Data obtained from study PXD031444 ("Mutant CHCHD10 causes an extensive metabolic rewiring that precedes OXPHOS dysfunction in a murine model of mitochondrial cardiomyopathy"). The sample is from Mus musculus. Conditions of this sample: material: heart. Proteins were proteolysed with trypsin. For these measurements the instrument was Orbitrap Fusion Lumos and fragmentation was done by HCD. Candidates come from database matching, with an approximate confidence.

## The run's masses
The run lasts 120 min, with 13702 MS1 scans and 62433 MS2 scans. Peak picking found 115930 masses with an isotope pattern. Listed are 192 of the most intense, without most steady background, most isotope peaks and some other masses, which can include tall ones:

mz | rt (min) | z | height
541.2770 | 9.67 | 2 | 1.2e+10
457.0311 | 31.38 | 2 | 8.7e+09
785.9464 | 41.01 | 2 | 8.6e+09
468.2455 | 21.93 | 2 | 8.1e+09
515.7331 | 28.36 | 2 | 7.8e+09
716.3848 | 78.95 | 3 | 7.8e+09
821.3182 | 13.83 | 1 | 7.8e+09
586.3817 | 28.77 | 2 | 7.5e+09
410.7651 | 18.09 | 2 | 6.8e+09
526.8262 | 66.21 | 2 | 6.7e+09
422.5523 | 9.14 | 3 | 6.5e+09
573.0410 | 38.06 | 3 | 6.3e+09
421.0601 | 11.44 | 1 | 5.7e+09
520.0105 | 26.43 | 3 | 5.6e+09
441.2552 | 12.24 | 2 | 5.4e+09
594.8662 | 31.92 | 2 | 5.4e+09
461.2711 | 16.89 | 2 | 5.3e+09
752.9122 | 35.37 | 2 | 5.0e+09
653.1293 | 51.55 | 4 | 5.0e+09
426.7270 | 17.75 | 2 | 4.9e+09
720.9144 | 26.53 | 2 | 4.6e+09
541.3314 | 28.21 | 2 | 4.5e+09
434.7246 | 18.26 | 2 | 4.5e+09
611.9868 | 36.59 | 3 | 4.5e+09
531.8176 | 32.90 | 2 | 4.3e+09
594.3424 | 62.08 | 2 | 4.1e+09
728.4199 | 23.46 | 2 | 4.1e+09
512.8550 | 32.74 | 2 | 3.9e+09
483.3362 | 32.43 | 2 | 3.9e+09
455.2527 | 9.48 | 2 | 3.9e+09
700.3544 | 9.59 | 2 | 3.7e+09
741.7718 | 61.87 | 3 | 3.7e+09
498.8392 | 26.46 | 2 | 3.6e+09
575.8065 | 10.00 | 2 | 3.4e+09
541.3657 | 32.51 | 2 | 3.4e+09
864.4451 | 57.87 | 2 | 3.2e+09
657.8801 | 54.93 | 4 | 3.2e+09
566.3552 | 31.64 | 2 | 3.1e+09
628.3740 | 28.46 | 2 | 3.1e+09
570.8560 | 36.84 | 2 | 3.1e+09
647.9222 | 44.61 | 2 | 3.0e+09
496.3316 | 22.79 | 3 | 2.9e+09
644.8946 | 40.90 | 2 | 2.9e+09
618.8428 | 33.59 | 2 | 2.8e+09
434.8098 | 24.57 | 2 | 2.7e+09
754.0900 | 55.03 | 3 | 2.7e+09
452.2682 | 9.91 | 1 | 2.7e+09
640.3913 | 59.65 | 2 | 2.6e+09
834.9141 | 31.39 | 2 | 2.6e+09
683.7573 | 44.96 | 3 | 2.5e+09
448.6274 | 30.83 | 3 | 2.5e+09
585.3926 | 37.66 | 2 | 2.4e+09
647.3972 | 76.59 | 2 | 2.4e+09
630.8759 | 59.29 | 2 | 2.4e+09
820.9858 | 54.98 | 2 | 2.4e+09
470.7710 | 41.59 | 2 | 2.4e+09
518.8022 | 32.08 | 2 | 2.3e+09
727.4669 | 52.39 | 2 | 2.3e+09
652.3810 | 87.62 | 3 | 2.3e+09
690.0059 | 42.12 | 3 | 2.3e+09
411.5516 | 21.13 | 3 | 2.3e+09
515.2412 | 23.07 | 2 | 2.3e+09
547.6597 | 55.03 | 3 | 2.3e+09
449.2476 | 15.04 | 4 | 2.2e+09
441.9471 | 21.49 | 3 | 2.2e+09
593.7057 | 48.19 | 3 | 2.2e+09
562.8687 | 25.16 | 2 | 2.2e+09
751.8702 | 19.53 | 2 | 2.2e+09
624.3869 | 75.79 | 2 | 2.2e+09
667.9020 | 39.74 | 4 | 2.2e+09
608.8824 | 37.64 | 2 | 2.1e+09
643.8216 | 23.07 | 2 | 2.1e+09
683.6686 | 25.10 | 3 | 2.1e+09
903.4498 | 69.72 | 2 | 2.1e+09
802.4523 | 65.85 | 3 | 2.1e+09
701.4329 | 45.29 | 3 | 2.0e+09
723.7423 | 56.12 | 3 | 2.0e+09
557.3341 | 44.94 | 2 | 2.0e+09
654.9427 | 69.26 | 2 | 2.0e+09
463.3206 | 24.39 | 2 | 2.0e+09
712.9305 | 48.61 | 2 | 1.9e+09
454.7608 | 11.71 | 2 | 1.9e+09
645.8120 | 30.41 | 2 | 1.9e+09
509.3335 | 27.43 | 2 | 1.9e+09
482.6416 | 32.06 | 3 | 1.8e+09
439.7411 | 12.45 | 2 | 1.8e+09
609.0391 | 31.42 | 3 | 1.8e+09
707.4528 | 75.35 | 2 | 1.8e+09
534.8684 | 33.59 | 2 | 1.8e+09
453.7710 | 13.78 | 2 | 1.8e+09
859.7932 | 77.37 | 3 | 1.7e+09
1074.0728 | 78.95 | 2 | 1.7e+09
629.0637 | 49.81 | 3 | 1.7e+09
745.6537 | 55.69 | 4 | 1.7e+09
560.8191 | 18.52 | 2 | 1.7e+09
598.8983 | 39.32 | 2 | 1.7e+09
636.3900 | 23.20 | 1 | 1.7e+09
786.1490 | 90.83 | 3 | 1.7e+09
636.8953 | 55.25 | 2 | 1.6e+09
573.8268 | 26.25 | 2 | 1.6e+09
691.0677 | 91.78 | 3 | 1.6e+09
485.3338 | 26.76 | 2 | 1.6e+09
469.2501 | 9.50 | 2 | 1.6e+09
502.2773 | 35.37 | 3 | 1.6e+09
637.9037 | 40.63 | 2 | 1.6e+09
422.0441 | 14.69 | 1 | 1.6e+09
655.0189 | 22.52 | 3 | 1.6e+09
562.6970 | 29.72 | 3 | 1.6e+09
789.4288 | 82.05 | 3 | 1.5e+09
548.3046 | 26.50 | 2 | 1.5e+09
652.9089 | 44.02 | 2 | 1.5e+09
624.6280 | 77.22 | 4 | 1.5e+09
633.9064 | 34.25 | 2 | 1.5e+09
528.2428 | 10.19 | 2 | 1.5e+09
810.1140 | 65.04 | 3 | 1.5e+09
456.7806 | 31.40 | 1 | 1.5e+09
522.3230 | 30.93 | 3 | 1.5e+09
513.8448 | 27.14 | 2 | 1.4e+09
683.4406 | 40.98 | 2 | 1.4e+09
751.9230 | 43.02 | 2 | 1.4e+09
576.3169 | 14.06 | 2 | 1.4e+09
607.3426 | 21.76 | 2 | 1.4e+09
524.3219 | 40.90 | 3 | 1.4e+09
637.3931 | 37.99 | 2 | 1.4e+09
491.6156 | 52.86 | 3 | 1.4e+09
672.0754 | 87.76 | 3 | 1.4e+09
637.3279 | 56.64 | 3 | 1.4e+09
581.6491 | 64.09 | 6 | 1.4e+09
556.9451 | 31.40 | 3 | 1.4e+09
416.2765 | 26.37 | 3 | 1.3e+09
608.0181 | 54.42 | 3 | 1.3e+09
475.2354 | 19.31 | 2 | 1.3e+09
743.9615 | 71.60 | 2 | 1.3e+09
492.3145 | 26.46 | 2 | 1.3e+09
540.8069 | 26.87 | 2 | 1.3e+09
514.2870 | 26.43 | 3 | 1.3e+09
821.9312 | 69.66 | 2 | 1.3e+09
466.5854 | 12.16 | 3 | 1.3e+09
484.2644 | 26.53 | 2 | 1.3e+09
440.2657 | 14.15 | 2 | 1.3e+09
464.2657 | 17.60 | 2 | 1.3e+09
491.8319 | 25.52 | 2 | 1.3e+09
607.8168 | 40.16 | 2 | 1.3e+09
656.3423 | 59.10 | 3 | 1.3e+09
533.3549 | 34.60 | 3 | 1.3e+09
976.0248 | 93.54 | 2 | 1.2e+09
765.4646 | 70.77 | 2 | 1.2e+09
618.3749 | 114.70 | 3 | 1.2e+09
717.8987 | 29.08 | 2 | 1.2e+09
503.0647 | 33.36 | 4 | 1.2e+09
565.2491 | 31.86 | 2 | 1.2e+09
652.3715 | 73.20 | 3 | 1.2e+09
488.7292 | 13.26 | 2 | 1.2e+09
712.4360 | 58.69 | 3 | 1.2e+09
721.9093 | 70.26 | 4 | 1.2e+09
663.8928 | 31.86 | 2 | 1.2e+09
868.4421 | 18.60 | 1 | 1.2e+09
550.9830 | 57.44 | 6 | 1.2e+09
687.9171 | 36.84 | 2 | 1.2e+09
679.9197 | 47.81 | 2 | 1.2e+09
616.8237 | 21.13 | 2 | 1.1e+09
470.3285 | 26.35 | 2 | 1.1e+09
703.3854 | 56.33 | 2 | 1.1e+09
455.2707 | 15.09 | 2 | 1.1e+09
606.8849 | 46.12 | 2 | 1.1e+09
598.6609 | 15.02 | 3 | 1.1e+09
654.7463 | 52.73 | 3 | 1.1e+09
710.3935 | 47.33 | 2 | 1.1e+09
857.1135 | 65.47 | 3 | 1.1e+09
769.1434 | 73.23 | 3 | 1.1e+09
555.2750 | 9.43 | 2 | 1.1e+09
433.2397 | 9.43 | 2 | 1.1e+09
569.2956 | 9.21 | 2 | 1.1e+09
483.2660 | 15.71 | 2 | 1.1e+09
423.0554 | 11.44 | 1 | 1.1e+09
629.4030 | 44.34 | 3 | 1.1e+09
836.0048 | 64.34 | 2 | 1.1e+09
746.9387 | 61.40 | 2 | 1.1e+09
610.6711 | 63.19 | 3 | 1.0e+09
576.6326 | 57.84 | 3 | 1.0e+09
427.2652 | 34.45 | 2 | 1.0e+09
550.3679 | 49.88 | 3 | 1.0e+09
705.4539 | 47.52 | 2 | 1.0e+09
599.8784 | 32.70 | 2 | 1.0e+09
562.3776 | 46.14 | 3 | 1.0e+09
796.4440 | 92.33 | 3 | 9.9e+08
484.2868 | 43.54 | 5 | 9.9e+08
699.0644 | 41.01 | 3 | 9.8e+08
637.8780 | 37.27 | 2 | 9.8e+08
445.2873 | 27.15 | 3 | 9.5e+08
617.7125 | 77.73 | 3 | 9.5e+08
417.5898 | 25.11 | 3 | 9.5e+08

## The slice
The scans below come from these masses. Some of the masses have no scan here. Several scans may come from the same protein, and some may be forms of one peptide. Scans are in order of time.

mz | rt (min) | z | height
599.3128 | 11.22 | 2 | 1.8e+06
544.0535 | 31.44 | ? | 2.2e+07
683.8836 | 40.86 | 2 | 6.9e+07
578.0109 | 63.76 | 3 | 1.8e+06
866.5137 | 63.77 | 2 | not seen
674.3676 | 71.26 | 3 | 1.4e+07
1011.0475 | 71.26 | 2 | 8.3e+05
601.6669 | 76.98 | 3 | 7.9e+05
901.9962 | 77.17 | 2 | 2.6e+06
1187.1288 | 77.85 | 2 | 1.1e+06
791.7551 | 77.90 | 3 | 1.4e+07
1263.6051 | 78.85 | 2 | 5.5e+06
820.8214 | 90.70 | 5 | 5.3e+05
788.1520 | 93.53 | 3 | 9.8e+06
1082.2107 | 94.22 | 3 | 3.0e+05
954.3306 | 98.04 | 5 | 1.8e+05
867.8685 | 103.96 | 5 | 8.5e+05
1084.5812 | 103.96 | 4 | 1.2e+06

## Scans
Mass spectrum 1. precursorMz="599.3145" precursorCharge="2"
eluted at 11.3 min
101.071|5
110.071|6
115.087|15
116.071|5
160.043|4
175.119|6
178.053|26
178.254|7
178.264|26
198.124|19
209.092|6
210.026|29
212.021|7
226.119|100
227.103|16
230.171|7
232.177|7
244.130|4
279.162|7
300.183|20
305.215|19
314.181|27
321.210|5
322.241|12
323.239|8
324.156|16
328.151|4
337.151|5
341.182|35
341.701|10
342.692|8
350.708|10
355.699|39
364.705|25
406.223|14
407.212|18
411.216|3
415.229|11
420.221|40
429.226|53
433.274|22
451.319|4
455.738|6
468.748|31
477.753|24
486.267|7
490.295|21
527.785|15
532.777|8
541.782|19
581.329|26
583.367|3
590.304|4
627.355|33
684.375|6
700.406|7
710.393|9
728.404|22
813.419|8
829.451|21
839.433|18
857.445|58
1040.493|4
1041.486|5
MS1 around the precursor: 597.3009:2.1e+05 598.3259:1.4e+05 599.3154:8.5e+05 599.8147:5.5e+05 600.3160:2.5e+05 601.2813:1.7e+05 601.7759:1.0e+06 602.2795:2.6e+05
Ion assignments: y1 at 116.071, y2 at 244.130, y3 at 341.182, b1 at 433.274, b2 at 490.295, b3 at 627.355, b4 at 728.404, b4^2 at 364.705, b5 at 857.445, b5^2 at 429.226, b6^2 at 477.753, b7^2 at 541.782, y2-H2O at 226.119, y2-NH3 at 227.103, y3-NH3 at 324.156, b4-H2O at 710.393, b4-H2O^2 at 355.699, b5-H2O at 839.433, b5-H2O^2 at 420.221, b6-H2O^2 at 468.748, b7-H2O^2 at 532.777, a4 at 700.406, a5 at 829.451, precursor-H2O^2 at 590.304, TEP internal at 328.151, imm(Q) at 101.071, imm(H) at 110.071, intact tag at 305.215
Rank 1: (tmtpro)-QGHTEPQP (prob. 0.99)
Source protein: Cytosolic acyl coenzyme A thioester hydrolase (Acot7, Q91V12)

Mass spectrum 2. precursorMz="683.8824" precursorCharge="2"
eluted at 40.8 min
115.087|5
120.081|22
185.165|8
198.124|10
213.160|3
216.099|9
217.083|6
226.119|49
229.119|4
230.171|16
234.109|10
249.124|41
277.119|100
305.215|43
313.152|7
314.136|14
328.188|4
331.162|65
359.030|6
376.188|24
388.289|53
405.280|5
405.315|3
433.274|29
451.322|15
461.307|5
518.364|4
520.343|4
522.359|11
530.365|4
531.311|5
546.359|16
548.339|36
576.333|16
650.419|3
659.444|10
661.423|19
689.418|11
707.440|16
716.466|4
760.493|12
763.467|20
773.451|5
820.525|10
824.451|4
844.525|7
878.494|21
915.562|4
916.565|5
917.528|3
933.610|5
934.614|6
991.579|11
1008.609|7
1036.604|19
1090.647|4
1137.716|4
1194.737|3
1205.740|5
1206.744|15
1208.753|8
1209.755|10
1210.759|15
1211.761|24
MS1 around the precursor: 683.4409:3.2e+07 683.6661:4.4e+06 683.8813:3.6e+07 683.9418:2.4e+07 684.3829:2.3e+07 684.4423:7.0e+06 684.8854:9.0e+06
Ion assignments: y2 at 234.109, y3 at 331.162, y4 at 763.467, y5 at 878.494, y6 at 991.579, y7 at 1090.647, b2 at 277.119, b3 at 376.188, b6 at 1036.604, y2-H2O at 216.099, y2-NH3 at 217.083, y3-H2O at 313.152, y3-NH3 at 314.136, a2 at 249.124, a6 at 1008.609, VID internal at 328.188, IDK(tmtpro) internal at 661.423, VIDK(tmtpro) internal at 760.493, DK(tmtpro)PQ internal at 773.451, imm(F) at 120.081, intact tag at 305.215
Rank 1: FEVIDK(tmtpro)PQS (prob. 0.99)
Source protein: ATP synthase peripheral stalk subunit F6, mitochondrial (Atp5pf, P97450)

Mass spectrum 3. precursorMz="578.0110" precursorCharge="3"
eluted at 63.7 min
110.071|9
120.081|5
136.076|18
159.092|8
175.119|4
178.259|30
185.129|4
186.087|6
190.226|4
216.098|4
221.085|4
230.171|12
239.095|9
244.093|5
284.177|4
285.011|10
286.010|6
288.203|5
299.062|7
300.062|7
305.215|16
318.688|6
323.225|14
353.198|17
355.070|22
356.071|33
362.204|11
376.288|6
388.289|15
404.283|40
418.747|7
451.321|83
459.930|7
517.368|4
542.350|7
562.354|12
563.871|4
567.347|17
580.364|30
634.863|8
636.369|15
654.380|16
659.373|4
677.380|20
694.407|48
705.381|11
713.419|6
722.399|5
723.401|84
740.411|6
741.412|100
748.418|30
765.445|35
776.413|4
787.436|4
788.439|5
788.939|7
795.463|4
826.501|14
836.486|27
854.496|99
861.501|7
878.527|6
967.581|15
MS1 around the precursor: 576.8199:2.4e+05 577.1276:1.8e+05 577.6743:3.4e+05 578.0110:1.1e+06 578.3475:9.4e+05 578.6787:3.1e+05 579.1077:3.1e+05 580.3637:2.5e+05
Ion assignments: y1 at 451.321, y2 at 580.364, y3 at 694.407, y4 at 765.445, y5 at 878.527, b1 at 404.283, b2 at 567.347, b3 at 654.380, b4 at 741.412, b5 at 854.496, b6 at 967.581, y2-H2O at 562.354, y3-NH3 at 677.380, y4-NH3 at 748.418, y5-NH3 at 861.501, b3-H2O at 636.369, b4-H2O at 723.401, b5-H2O at 836.486, a1 at 376.288, a4 at 713.419, a5 at 826.501, LA internal at 185.129, AN internal at 186.087, NE-CO internal at 216.098, NE internal at 244.093, imm(Y) at 136.076, intact tag at 305.215
Rank 1: (tmtpro)-VYSSLLANEK(tmtpro) (prob. 0.99)
Source protein: Ubiquitin-protein ligase E3A (Ube3a, O08759)

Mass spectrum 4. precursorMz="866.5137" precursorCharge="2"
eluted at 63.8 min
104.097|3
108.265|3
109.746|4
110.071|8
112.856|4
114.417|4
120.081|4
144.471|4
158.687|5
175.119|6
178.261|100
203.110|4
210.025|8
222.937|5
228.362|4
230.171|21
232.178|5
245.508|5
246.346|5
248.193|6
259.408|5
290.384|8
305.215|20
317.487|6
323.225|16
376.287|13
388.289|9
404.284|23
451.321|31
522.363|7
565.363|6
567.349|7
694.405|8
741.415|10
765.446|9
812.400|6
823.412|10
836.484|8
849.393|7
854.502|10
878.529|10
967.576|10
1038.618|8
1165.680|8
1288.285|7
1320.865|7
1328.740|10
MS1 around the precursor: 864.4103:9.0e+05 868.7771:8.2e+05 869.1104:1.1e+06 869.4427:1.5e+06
Same neutral mass as scan 3, in a different charge state and at about the same time. Shared peaks include that scan's b2, b4, b5, b6, y1, y3, y4 and y5.
Ion assignments: y1 at 451.321, y3 at 694.405, y4 at 765.446, y5 at 878.529, y8 at 1165.680, y9 at 1328.740, b1 at 404.284, b2 at 567.349, b4 at 741.415, b5 at 854.502, b6 at 967.576, b7 at 1038.618, b5-H2O at 836.484, a1 at 376.287, intact tag at 305.215
Rank 1: (tmtpro)-VYSSLLANEK(tmtpro) (prob. 0.99)
Source protein: Ubiquitin-protein ligase E3A (Ube3a, O08759)

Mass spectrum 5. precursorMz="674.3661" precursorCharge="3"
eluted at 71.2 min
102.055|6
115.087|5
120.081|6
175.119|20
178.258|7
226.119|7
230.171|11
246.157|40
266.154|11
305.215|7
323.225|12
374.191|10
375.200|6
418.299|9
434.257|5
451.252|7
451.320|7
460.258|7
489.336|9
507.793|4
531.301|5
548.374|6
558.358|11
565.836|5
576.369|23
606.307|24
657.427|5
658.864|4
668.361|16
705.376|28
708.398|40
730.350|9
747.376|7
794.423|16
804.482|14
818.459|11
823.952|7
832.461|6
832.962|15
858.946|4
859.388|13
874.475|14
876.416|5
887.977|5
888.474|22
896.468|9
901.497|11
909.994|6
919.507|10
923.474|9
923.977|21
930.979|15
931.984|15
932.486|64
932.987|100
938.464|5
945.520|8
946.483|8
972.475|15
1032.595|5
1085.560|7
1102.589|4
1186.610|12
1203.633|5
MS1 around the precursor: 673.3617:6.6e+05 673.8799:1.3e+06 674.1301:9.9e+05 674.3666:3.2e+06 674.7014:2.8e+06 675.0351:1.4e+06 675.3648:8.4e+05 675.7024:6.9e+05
Ion assignments: y1 at 175.119, y2 at 246.157, y3 at 375.200, y4 at 531.301, y4^2 at 266.154, y6 at 747.376, y6^2 at 374.191, y7 at 876.416, y9 at 1102.589, y10 at 1203.633, y11^2 at 658.864, y12^2 at 708.398, y14^2 at 794.423, b1 at 434.257, b3 at 606.307, b4 at 705.376, b5 at 818.459, b6 at 919.507, b7 at 1032.595, b12^2 at 823.952, b13^2 at 888.474, y6-NH3 at 730.350, y7-NH3 at 859.388, y8-NH3 at 972.475, y9-NH3 at 1085.560, y10-NH3 at 1186.610, b6-H2O at 901.497, precursor-H2O^3 at 668.361, imm(E) at 102.055, intact tag at 305.215
Rank 1: (tmtpro)-EGDVLTLLESEREAR (prob. 0.99)
Source protein: Small ribosomal subunit protein eS28 (Rps28, P62858)

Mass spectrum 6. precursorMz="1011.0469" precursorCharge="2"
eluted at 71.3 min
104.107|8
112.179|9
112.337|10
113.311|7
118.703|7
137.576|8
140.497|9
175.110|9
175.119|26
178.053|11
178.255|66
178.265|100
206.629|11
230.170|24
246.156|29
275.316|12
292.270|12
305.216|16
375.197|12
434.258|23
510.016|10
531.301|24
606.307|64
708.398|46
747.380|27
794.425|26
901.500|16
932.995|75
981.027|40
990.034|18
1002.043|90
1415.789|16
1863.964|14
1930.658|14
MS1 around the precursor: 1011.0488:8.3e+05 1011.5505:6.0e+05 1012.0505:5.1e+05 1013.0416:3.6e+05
Same neutral mass as scan 5, in a different charge state and at about the same time. The peaks in common include scan 5's b3, y1, y2, y3, y4, y6, y12^2 and y14^2.
Ion assignments: y1 at 175.119, y2 at 246.156, y3 at 375.197, y4 at 531.301, y6 at 747.380, y12 at 1415.789, y12^2 at 708.398, y14^2 at 794.425, b1 at 434.258, b3 at 606.307, b6-H2O at 901.500, precursor-H2O^2 at 1002.043, intact tag at 305.216
Rank 1: (tmtpro)-EGDVLTLLESEREAR (prob. 0.99)
Source protein: Small ribosomal subunit protein eS28 (Rps28, P62858)

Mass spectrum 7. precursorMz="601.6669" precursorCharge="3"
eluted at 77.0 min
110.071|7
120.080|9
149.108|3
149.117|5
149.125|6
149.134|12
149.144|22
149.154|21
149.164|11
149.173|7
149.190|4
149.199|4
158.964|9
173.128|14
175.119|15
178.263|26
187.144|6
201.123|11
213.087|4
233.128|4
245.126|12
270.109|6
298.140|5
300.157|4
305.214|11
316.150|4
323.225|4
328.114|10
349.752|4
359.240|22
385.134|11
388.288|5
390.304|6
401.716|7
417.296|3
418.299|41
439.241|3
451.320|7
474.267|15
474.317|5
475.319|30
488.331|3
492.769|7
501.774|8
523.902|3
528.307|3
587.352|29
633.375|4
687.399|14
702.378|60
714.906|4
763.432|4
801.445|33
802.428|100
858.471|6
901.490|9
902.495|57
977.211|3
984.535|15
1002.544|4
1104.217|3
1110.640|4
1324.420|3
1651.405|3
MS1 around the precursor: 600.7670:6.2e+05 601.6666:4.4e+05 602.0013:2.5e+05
Ion assignments: y1 at 175.119, y3 at 359.240, y4 at 474.267, y5 at 587.352, y6 at 702.378, y7 at 801.445, y8 at 902.495, b1 at 418.299, b2 at 475.319, b4 at 687.399, b5 at 802.428, b6 at 901.490, b7 at 1002.544, y9-NH3^2 at 492.769, b7-H2O at 984.535, a1 at 390.304, VT-CO internal at 173.128, VT internal at 201.123, PD internal at 213.087, GPD internal at 270.109, DVT-H2O internal at 298.140, IDA internal at 300.157, DVT internal at 316.150, PDD internal at 328.114, GPDD internal at 385.134, intact tag at 305.214
Rank 1: (tmtpro)-LGPDDVTVDIDAIR (prob. 0.99)
Source protein: Ubiquitin-protein ligase E3A (Ube3a, O08759)

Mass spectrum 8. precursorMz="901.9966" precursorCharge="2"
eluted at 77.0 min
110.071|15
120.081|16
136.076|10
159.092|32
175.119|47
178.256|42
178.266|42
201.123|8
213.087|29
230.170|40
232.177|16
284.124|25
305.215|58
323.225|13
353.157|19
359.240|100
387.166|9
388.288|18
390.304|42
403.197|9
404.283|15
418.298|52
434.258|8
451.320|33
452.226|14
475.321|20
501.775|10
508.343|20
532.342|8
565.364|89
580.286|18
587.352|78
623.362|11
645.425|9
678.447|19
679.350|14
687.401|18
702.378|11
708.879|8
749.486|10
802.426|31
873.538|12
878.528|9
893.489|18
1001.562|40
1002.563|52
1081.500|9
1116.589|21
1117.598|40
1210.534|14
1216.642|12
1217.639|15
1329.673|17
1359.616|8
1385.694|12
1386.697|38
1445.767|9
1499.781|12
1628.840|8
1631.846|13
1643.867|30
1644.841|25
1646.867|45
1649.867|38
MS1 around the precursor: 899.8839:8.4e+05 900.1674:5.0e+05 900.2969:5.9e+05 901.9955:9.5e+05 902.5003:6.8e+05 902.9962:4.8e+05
Same neutral mass as scan 7, in a different charge state and at about the same time. The peaks in common include scan 7's b1, b2, b4, b5, y1, y3, y5 and y6.
Ion assignments: y1 at 175.119, y3 at 359.240, y5 at 587.352, y6 at 702.378, y9 at 1001.562, y10 at 1116.589, y13 at 1385.694, b1 at 418.298, b2 at 475.321, b4 at 687.401, b5 at 802.426, b9 at 1216.642, a1 at 390.304, precursor-NH3^2 at 893.489, intact tag at 305.215, b9 iso1 at 1217.639
Rank 1: (tmtpro)-LGPDDVTVDIDAIR (prob. 0.99)
Source protein: Ubiquitin-protein ligase E3A (Ube3a, O08759)

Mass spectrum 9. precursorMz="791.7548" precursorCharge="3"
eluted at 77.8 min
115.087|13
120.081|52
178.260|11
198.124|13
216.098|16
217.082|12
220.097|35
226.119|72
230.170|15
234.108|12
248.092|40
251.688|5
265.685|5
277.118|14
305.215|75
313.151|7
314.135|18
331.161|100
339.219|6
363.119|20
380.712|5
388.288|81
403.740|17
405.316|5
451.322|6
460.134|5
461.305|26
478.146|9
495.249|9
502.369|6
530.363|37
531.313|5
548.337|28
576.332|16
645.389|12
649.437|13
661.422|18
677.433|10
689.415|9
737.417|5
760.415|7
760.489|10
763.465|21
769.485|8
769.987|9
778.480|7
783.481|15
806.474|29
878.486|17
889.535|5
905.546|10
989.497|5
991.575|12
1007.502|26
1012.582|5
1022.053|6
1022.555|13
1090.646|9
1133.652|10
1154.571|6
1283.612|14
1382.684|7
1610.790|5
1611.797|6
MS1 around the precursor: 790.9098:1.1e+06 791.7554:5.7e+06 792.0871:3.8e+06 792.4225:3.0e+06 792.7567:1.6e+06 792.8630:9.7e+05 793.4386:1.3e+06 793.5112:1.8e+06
Compared with scan 2, the neutral mass is about 1006.49 Da heavier. Shared peaks include that scan's y2, y3, y4, y5, y6 and y7. Shifted by that mass: scan 2's b2 to 1283.612 (b7 here), b3 to 1382.684 (b8 here).
Ion assignments: y2 at 234.108, y3 at 331.161, y4 at 763.465, y5 at 878.486, y6 at 991.575, y7 at 1090.646, b5 at 1007.502, b6 at 1154.571, b7 at 1283.612, b8 at 1382.684, b10 at 1610.790, b11^2 at 1022.053, y2-H2O at 216.098, y2-NH3 at 217.082, y3-H2O at 313.151, y3-NH3 at 314.135, b5-H2O at 989.497, b5-H2O^2 at 495.249, DK(tmtpro)P internal at 645.389, IDK(tmtpro) internal at 661.422, VIDK(tmtpro) internal at 760.489, imm(F) at 120.081, intact tag at 305.215, b11^2 iso1 at 1022.555, b10 iso1 at 1611.797
Rank 1: (tmtpro)-FDDPK(succ)FEVIDK(tmtpro)PQS (prob. 0.90)
Source protein: ATP synthase peripheral stalk subunit F6, mitochondrial (Atp5pf, P97450)

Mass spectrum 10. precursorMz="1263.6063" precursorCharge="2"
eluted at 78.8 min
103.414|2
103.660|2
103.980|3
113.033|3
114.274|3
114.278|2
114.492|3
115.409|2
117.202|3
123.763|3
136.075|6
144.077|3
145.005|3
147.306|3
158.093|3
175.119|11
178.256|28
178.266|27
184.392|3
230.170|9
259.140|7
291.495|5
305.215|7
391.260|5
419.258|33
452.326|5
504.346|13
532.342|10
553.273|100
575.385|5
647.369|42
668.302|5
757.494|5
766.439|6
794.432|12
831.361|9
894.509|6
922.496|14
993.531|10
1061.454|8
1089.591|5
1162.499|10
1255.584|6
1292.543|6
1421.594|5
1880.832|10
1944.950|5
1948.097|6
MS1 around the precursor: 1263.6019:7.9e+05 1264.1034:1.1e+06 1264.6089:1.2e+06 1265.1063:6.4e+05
Ion assignments: y1 at 175.119, y5 at 553.273, y6 at 668.302, y7 at 831.361, y9 at 1061.454, y10 at 1162.499, b1 at 419.258, b2 at 532.342, b3 at 647.369, b4 at 794.432, b5 at 922.496, b6 at 993.531, y1-NH3 at 158.093, y2-NH3 at 259.140, b7-NH3 at 1089.591, a1 at 391.260, a2 at 504.346, a4 at 766.439, imm(Y) at 136.075, intact tag at 305.215
Rank 1: (tmtpro)-NLDFQALEETTEYDGGYTR (prob. 0.99)
Source protein: Ubiquitin-protein ligase E3A (Ube3a, O08759)

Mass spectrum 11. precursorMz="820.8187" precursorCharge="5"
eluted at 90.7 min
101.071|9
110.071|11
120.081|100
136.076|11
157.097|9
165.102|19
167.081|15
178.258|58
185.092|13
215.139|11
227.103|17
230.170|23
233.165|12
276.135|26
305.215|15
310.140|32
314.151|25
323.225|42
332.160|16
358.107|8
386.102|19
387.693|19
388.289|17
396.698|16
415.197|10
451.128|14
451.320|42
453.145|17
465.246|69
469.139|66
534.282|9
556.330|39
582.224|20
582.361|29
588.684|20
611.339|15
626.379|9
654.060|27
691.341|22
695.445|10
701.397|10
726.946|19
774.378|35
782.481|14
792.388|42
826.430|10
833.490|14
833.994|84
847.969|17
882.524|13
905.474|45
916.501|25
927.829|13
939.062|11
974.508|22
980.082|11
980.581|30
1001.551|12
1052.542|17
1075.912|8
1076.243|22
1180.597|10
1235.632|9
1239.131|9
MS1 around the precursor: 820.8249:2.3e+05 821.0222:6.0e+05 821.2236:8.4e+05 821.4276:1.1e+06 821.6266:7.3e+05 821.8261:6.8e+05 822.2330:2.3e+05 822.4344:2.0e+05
Ion assignments: no assignments
Rank 1: not identified

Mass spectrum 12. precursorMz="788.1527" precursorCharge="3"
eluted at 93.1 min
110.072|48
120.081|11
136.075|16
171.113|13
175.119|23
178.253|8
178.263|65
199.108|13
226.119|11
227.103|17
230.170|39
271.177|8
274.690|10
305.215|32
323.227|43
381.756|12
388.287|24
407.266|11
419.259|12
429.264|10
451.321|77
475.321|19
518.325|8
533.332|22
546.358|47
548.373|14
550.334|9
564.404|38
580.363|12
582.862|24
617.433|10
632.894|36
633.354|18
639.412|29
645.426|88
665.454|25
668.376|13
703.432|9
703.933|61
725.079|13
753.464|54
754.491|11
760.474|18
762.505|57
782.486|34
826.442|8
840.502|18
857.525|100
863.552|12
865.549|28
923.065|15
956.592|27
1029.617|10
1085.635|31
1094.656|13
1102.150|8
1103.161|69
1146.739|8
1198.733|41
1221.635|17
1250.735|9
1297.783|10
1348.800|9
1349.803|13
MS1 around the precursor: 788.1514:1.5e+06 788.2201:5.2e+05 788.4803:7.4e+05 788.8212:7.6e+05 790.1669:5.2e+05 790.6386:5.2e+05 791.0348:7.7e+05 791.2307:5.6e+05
Ion assignments: y1 at 175.119, y4 at 550.334, y6 at 760.474, y7 at 857.525, y7^2 at 429.264, y8 at 956.592, y9 at 1085.635, y10 at 1198.733, y11 at 1297.783, y12^2 at 865.549, y13^2 at 923.065, b1 at 419.259, b2 at 518.325, b3 at 633.354, b4^2 at 533.332, b5^2 at 582.862, b6^2 at 639.412, b7^2 at 703.933, b8^2 at 753.464, b14^2 at 1094.656, y2-NH3 at 271.177, y7-NH3 at 840.502, b13-NH3^2 at 1029.617, precursor-NH3^3 at 782.486, VPPI internal at 407.266, imm(Y) at 136.075, intact tag at 305.215
Rank 1: (tmtpro)-NVDK(tmtpro)VLEVPPIVYLR (prob. 0.99)
Source protein: Cytosolic acyl coenzyme A thioester hydrolase (Acot7, Q91V12)

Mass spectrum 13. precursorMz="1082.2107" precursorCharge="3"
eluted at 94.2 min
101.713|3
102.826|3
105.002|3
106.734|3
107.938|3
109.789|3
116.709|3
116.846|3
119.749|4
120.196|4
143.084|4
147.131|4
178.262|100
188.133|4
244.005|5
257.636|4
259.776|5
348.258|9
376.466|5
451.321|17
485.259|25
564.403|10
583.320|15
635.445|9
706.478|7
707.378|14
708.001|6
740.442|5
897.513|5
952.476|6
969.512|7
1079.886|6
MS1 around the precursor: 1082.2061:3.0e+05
Ion assignments: y1 at 451.321, y2 at 564.403, y3 at 635.445, y4 at 706.478, b5 at 740.442, b7 at 969.512, b7^2 at 485.259, b15^2 at 952.476, b9-H2O^2 at 583.320, b11-H2O^2 at 707.378
Rank 1: (tmtpro)-GHGALNDLTFTEEVDMEEMDAALK(tmtpro) (prob. 0.90)
Source protein: Inter-alpha-trypsin inhibitor heavy chain H3 (Itih3, Q61704)

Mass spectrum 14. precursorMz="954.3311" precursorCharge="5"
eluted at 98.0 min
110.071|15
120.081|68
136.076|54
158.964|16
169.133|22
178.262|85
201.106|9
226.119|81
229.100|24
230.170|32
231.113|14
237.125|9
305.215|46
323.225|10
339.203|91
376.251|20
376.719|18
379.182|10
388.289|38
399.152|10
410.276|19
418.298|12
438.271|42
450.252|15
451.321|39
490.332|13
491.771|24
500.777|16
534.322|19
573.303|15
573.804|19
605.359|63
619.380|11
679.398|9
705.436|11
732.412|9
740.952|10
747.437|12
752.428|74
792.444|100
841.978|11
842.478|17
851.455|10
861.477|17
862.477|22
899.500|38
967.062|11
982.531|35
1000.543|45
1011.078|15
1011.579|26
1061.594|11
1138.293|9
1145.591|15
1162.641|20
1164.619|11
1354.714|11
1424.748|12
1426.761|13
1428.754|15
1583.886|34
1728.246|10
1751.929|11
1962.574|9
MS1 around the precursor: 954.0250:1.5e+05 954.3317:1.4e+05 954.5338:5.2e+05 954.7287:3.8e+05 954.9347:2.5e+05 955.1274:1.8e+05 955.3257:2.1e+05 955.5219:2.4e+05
Ion assignments: y1 at 451.321, y6^2 at 679.398, y8 at 1583.886, y8^2 at 792.444, y9^2 at 841.978, y12^2 at 1011.078, b1 at 376.251, b3 at 534.322, b4 at 605.359, b5 at 752.428, b6 at 899.500, b7 at 1000.543, b7-H2O at 982.531, b8-H2O at 1145.591, PQL internal at 339.203, VPQL internal at 438.271, EGK(tmtpro) internal at 619.380, QEGK(tmtpro) internal at 747.437, imm(F) at 120.081, imm(Y) at 136.076, intact tag at 305.215, y9^2 iso1 at 842.478, y12^2 iso1 at 1011.579
Rank 1: (tmtpro)-AASAFFTYVSLNQEGK(tmtpro)PMPVPQLVPETEDEK(tmtpro)K(tmtpro) (prob. 0.90)
Source protein: Cytosolic acyl coenzyme A thioester hydrolase (Acot7, Q91V12)

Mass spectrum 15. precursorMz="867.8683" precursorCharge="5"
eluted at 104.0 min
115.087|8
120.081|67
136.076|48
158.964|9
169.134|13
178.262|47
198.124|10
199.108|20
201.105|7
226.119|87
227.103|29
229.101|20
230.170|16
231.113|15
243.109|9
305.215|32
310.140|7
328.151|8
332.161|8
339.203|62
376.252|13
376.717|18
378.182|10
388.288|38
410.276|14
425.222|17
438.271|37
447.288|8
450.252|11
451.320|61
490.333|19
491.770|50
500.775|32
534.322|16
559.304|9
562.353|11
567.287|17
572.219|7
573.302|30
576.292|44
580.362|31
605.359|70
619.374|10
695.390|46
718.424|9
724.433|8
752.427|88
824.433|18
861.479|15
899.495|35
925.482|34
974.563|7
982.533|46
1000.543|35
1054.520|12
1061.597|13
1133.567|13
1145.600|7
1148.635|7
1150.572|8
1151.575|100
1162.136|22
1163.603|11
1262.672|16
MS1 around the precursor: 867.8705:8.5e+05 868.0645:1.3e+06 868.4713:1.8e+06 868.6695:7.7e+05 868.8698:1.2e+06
Relative to scan 14, the neutral mass is about 432.31 Da lighter. Recurring here: that scan's b1, b3, b4, b5, b6, b7 and y1. Shifted by that mass, divided by the ion's charge: that scan's y8 to 1151.575 (y7 here), y8^2 to 576.292 (y7^2 here).
Ion assignments: y1 at 451.320, y2 at 580.362, y3 at 695.390, y4 at 824.433, y5 at 925.482, y6 at 1054.520, y7 at 1151.575, y7^2 at 576.292, b1 at 376.252, b2 at 447.288, b3 at 534.322, b4 at 605.359, b5 at 752.427, b6 at 899.495, b7 at 1000.543, b8 at 1163.603, b9 at 1262.672, b16^2 at 1162.136, y2-H2O at 562.353, y7-H2O at 1133.567, y7-H2O^2 at 567.287, b7-H2O at 982.533, b8-H2O at 1145.600, a5 at 724.433, PQ-CO internal at 198.124, PE-CO internal at 199.108, PM-CO internal at 201.105, PQ internal at 226.119, PE internal at 227.103, PM internal at 229.101, NQ internal at 243.109, PET-H2O internal at 310.140, PET internal at 328.151, PQL internal at 339.203, PMPV internal at 425.222, VPQL internal at 438.271, GK(tmtpro) internal at 490.333, PETED internal at 572.219, EGK(tmtpro) internal at 619.374, GK(tmtpro)PM internal at 718.424, imm(F) at 120.081, imm(Y) at 136.076, intact tag at 305.215
Rank 1: (tmtpro)-AASAFFTYVSLNQEGK(tmtpro)PMPVPQLVPETEDEK(tmtpro) (prob. 0.99)
Source protein: Cytosolic acyl coenzyme A thioester hydrolase (Acot7, Q91V12)

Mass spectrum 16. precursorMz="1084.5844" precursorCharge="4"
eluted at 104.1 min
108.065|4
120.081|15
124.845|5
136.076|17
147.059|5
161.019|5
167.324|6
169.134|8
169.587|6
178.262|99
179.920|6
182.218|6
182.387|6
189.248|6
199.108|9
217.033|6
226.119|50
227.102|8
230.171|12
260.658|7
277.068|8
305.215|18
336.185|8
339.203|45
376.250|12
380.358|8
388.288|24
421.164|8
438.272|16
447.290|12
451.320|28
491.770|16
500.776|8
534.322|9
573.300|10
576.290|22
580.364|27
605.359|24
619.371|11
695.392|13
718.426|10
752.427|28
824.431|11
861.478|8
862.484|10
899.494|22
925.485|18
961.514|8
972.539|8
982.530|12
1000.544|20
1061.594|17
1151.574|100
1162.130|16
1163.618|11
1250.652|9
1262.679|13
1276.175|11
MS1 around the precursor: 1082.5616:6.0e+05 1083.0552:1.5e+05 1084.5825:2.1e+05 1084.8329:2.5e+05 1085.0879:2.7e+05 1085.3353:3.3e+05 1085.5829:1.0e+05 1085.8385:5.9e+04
Same neutral mass as scan 15, in a different charge state and at about the same time. Recurring here: scan 15's b16^2, y1, y2, y3, y4, y5, y7 and y7^2.
Ion assignments: y1 at 451.320, y2 at 580.364, y3 at 695.392, y4 at 824.431, y5 at 925.485, y7 at 1151.574, y7^2 at 576.290, y8 at 1250.652, b1 at 376.250, b2 at 447.290, b3 at 534.322, b4 at 605.359, b5 at 752.427, b6 at 899.494, b7 at 1000.544, b8 at 1163.618, b9 at 1262.679, b16^2 at 1162.130, b18^2 at 1276.175, b7-H2O at 982.530, PE-CO internal at 199.108, PQ internal at 226.119, PE internal at 227.102, PQL internal at 339.203, VPQL internal at 438.272, EGK(tmtpro) internal at 619.371, GK(tmtpro)PM internal at 718.426, imm(F) at 120.081, imm(Y) at 136.076, intact tag at 305.215
Rank 1: (tmtpro)-AASAFFTYVSLNQEGK(tmtpro)PMPVPQLVPETEDEK(tmtpro) (prob. 0.99)
Source protein: Cytosolic acyl coenzyme A thioester hydrolase (Acot7, Q91V12)

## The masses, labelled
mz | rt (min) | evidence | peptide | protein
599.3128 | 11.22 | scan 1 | (tmtpro)-QGHTEPQP | Acot7
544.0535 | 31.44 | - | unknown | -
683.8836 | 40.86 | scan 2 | FEVIDK(tmtpro)PQS | Atp5pf
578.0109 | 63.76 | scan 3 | (tmtpro)-VYSSLLANEK(tmtpro) | Ube3a
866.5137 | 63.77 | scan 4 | (tmtpro)-VYSSLLANEK(tmtpro) | Ube3a
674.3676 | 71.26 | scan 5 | (tmtpro)-EGDVLTLLESEREAR | Rps28
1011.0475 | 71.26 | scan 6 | (tmtpro)-EGDVLTLLESEREAR | Rps28
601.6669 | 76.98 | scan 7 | (tmtpro)-LGPDDVTVDIDAIR | Ube3a
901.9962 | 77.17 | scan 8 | (tmtpro)-LGPDDVTVDIDAIR | Ube3a
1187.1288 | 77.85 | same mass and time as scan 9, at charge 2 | (tmtpro)-FDDPK(succ)FEVIDK(tmtpro)PQS | Atp5pf
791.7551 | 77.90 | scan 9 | (tmtpro)-FDDPK(succ)FEVIDK(tmtpro)PQS | Atp5pf
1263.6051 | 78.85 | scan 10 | (tmtpro)-NLDFQALEETTEYDGGYTR | Ube3a
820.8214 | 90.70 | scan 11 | unknown | -
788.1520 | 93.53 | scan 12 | (tmtpro)-NVDK(tmtpro)VLEVPPIVYLR | Acot7
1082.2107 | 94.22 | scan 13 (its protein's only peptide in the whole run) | (tmtpro)-GHGALNDLTFTEEVDMEEMDAALK(tmtpro) | Itih3 (rests on one peptide)
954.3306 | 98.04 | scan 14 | (tmtpro)-AASAFFTYVSLNQEGK(tmtpro)PMPVPQLVPETEDEK(tmtpro)K(tmtpro) | Acot7
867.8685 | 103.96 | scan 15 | (tmtpro)-AASAFFTYVSLNQEGK(tmtpro)PMPVPQLVPETEDEK(tmtpro) | Acot7
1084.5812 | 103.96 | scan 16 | (tmtpro)-AASAFFTYVSLNQEGK(tmtpro)PMPVPQLVPETEDEK(tmtpro) | Acot7

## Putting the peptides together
- Scans 1, 12, 14, 15 and 16: 4 peptides of Cytosolic acyl coenzyme A thioester hydrolase (Acot7, Q91V12). These scans cover residues 170-184, 326-357 and 374-381 of its 381 residues.
- Scans 2 and 9: 2 peptides of ATP synthase peripheral stalk subunit F6, mitochondrial (Atp5pf, P97450). These scans cover residues 95-108 of its 108 residues.
- Scans 3, 4, 7, 8 and 10: 3 peptides of Ubiquitin-protein ligase E3A (Ube3a, O08759). These scans cover residues 222-235, 237-246 and 759-777 of its 870 residues.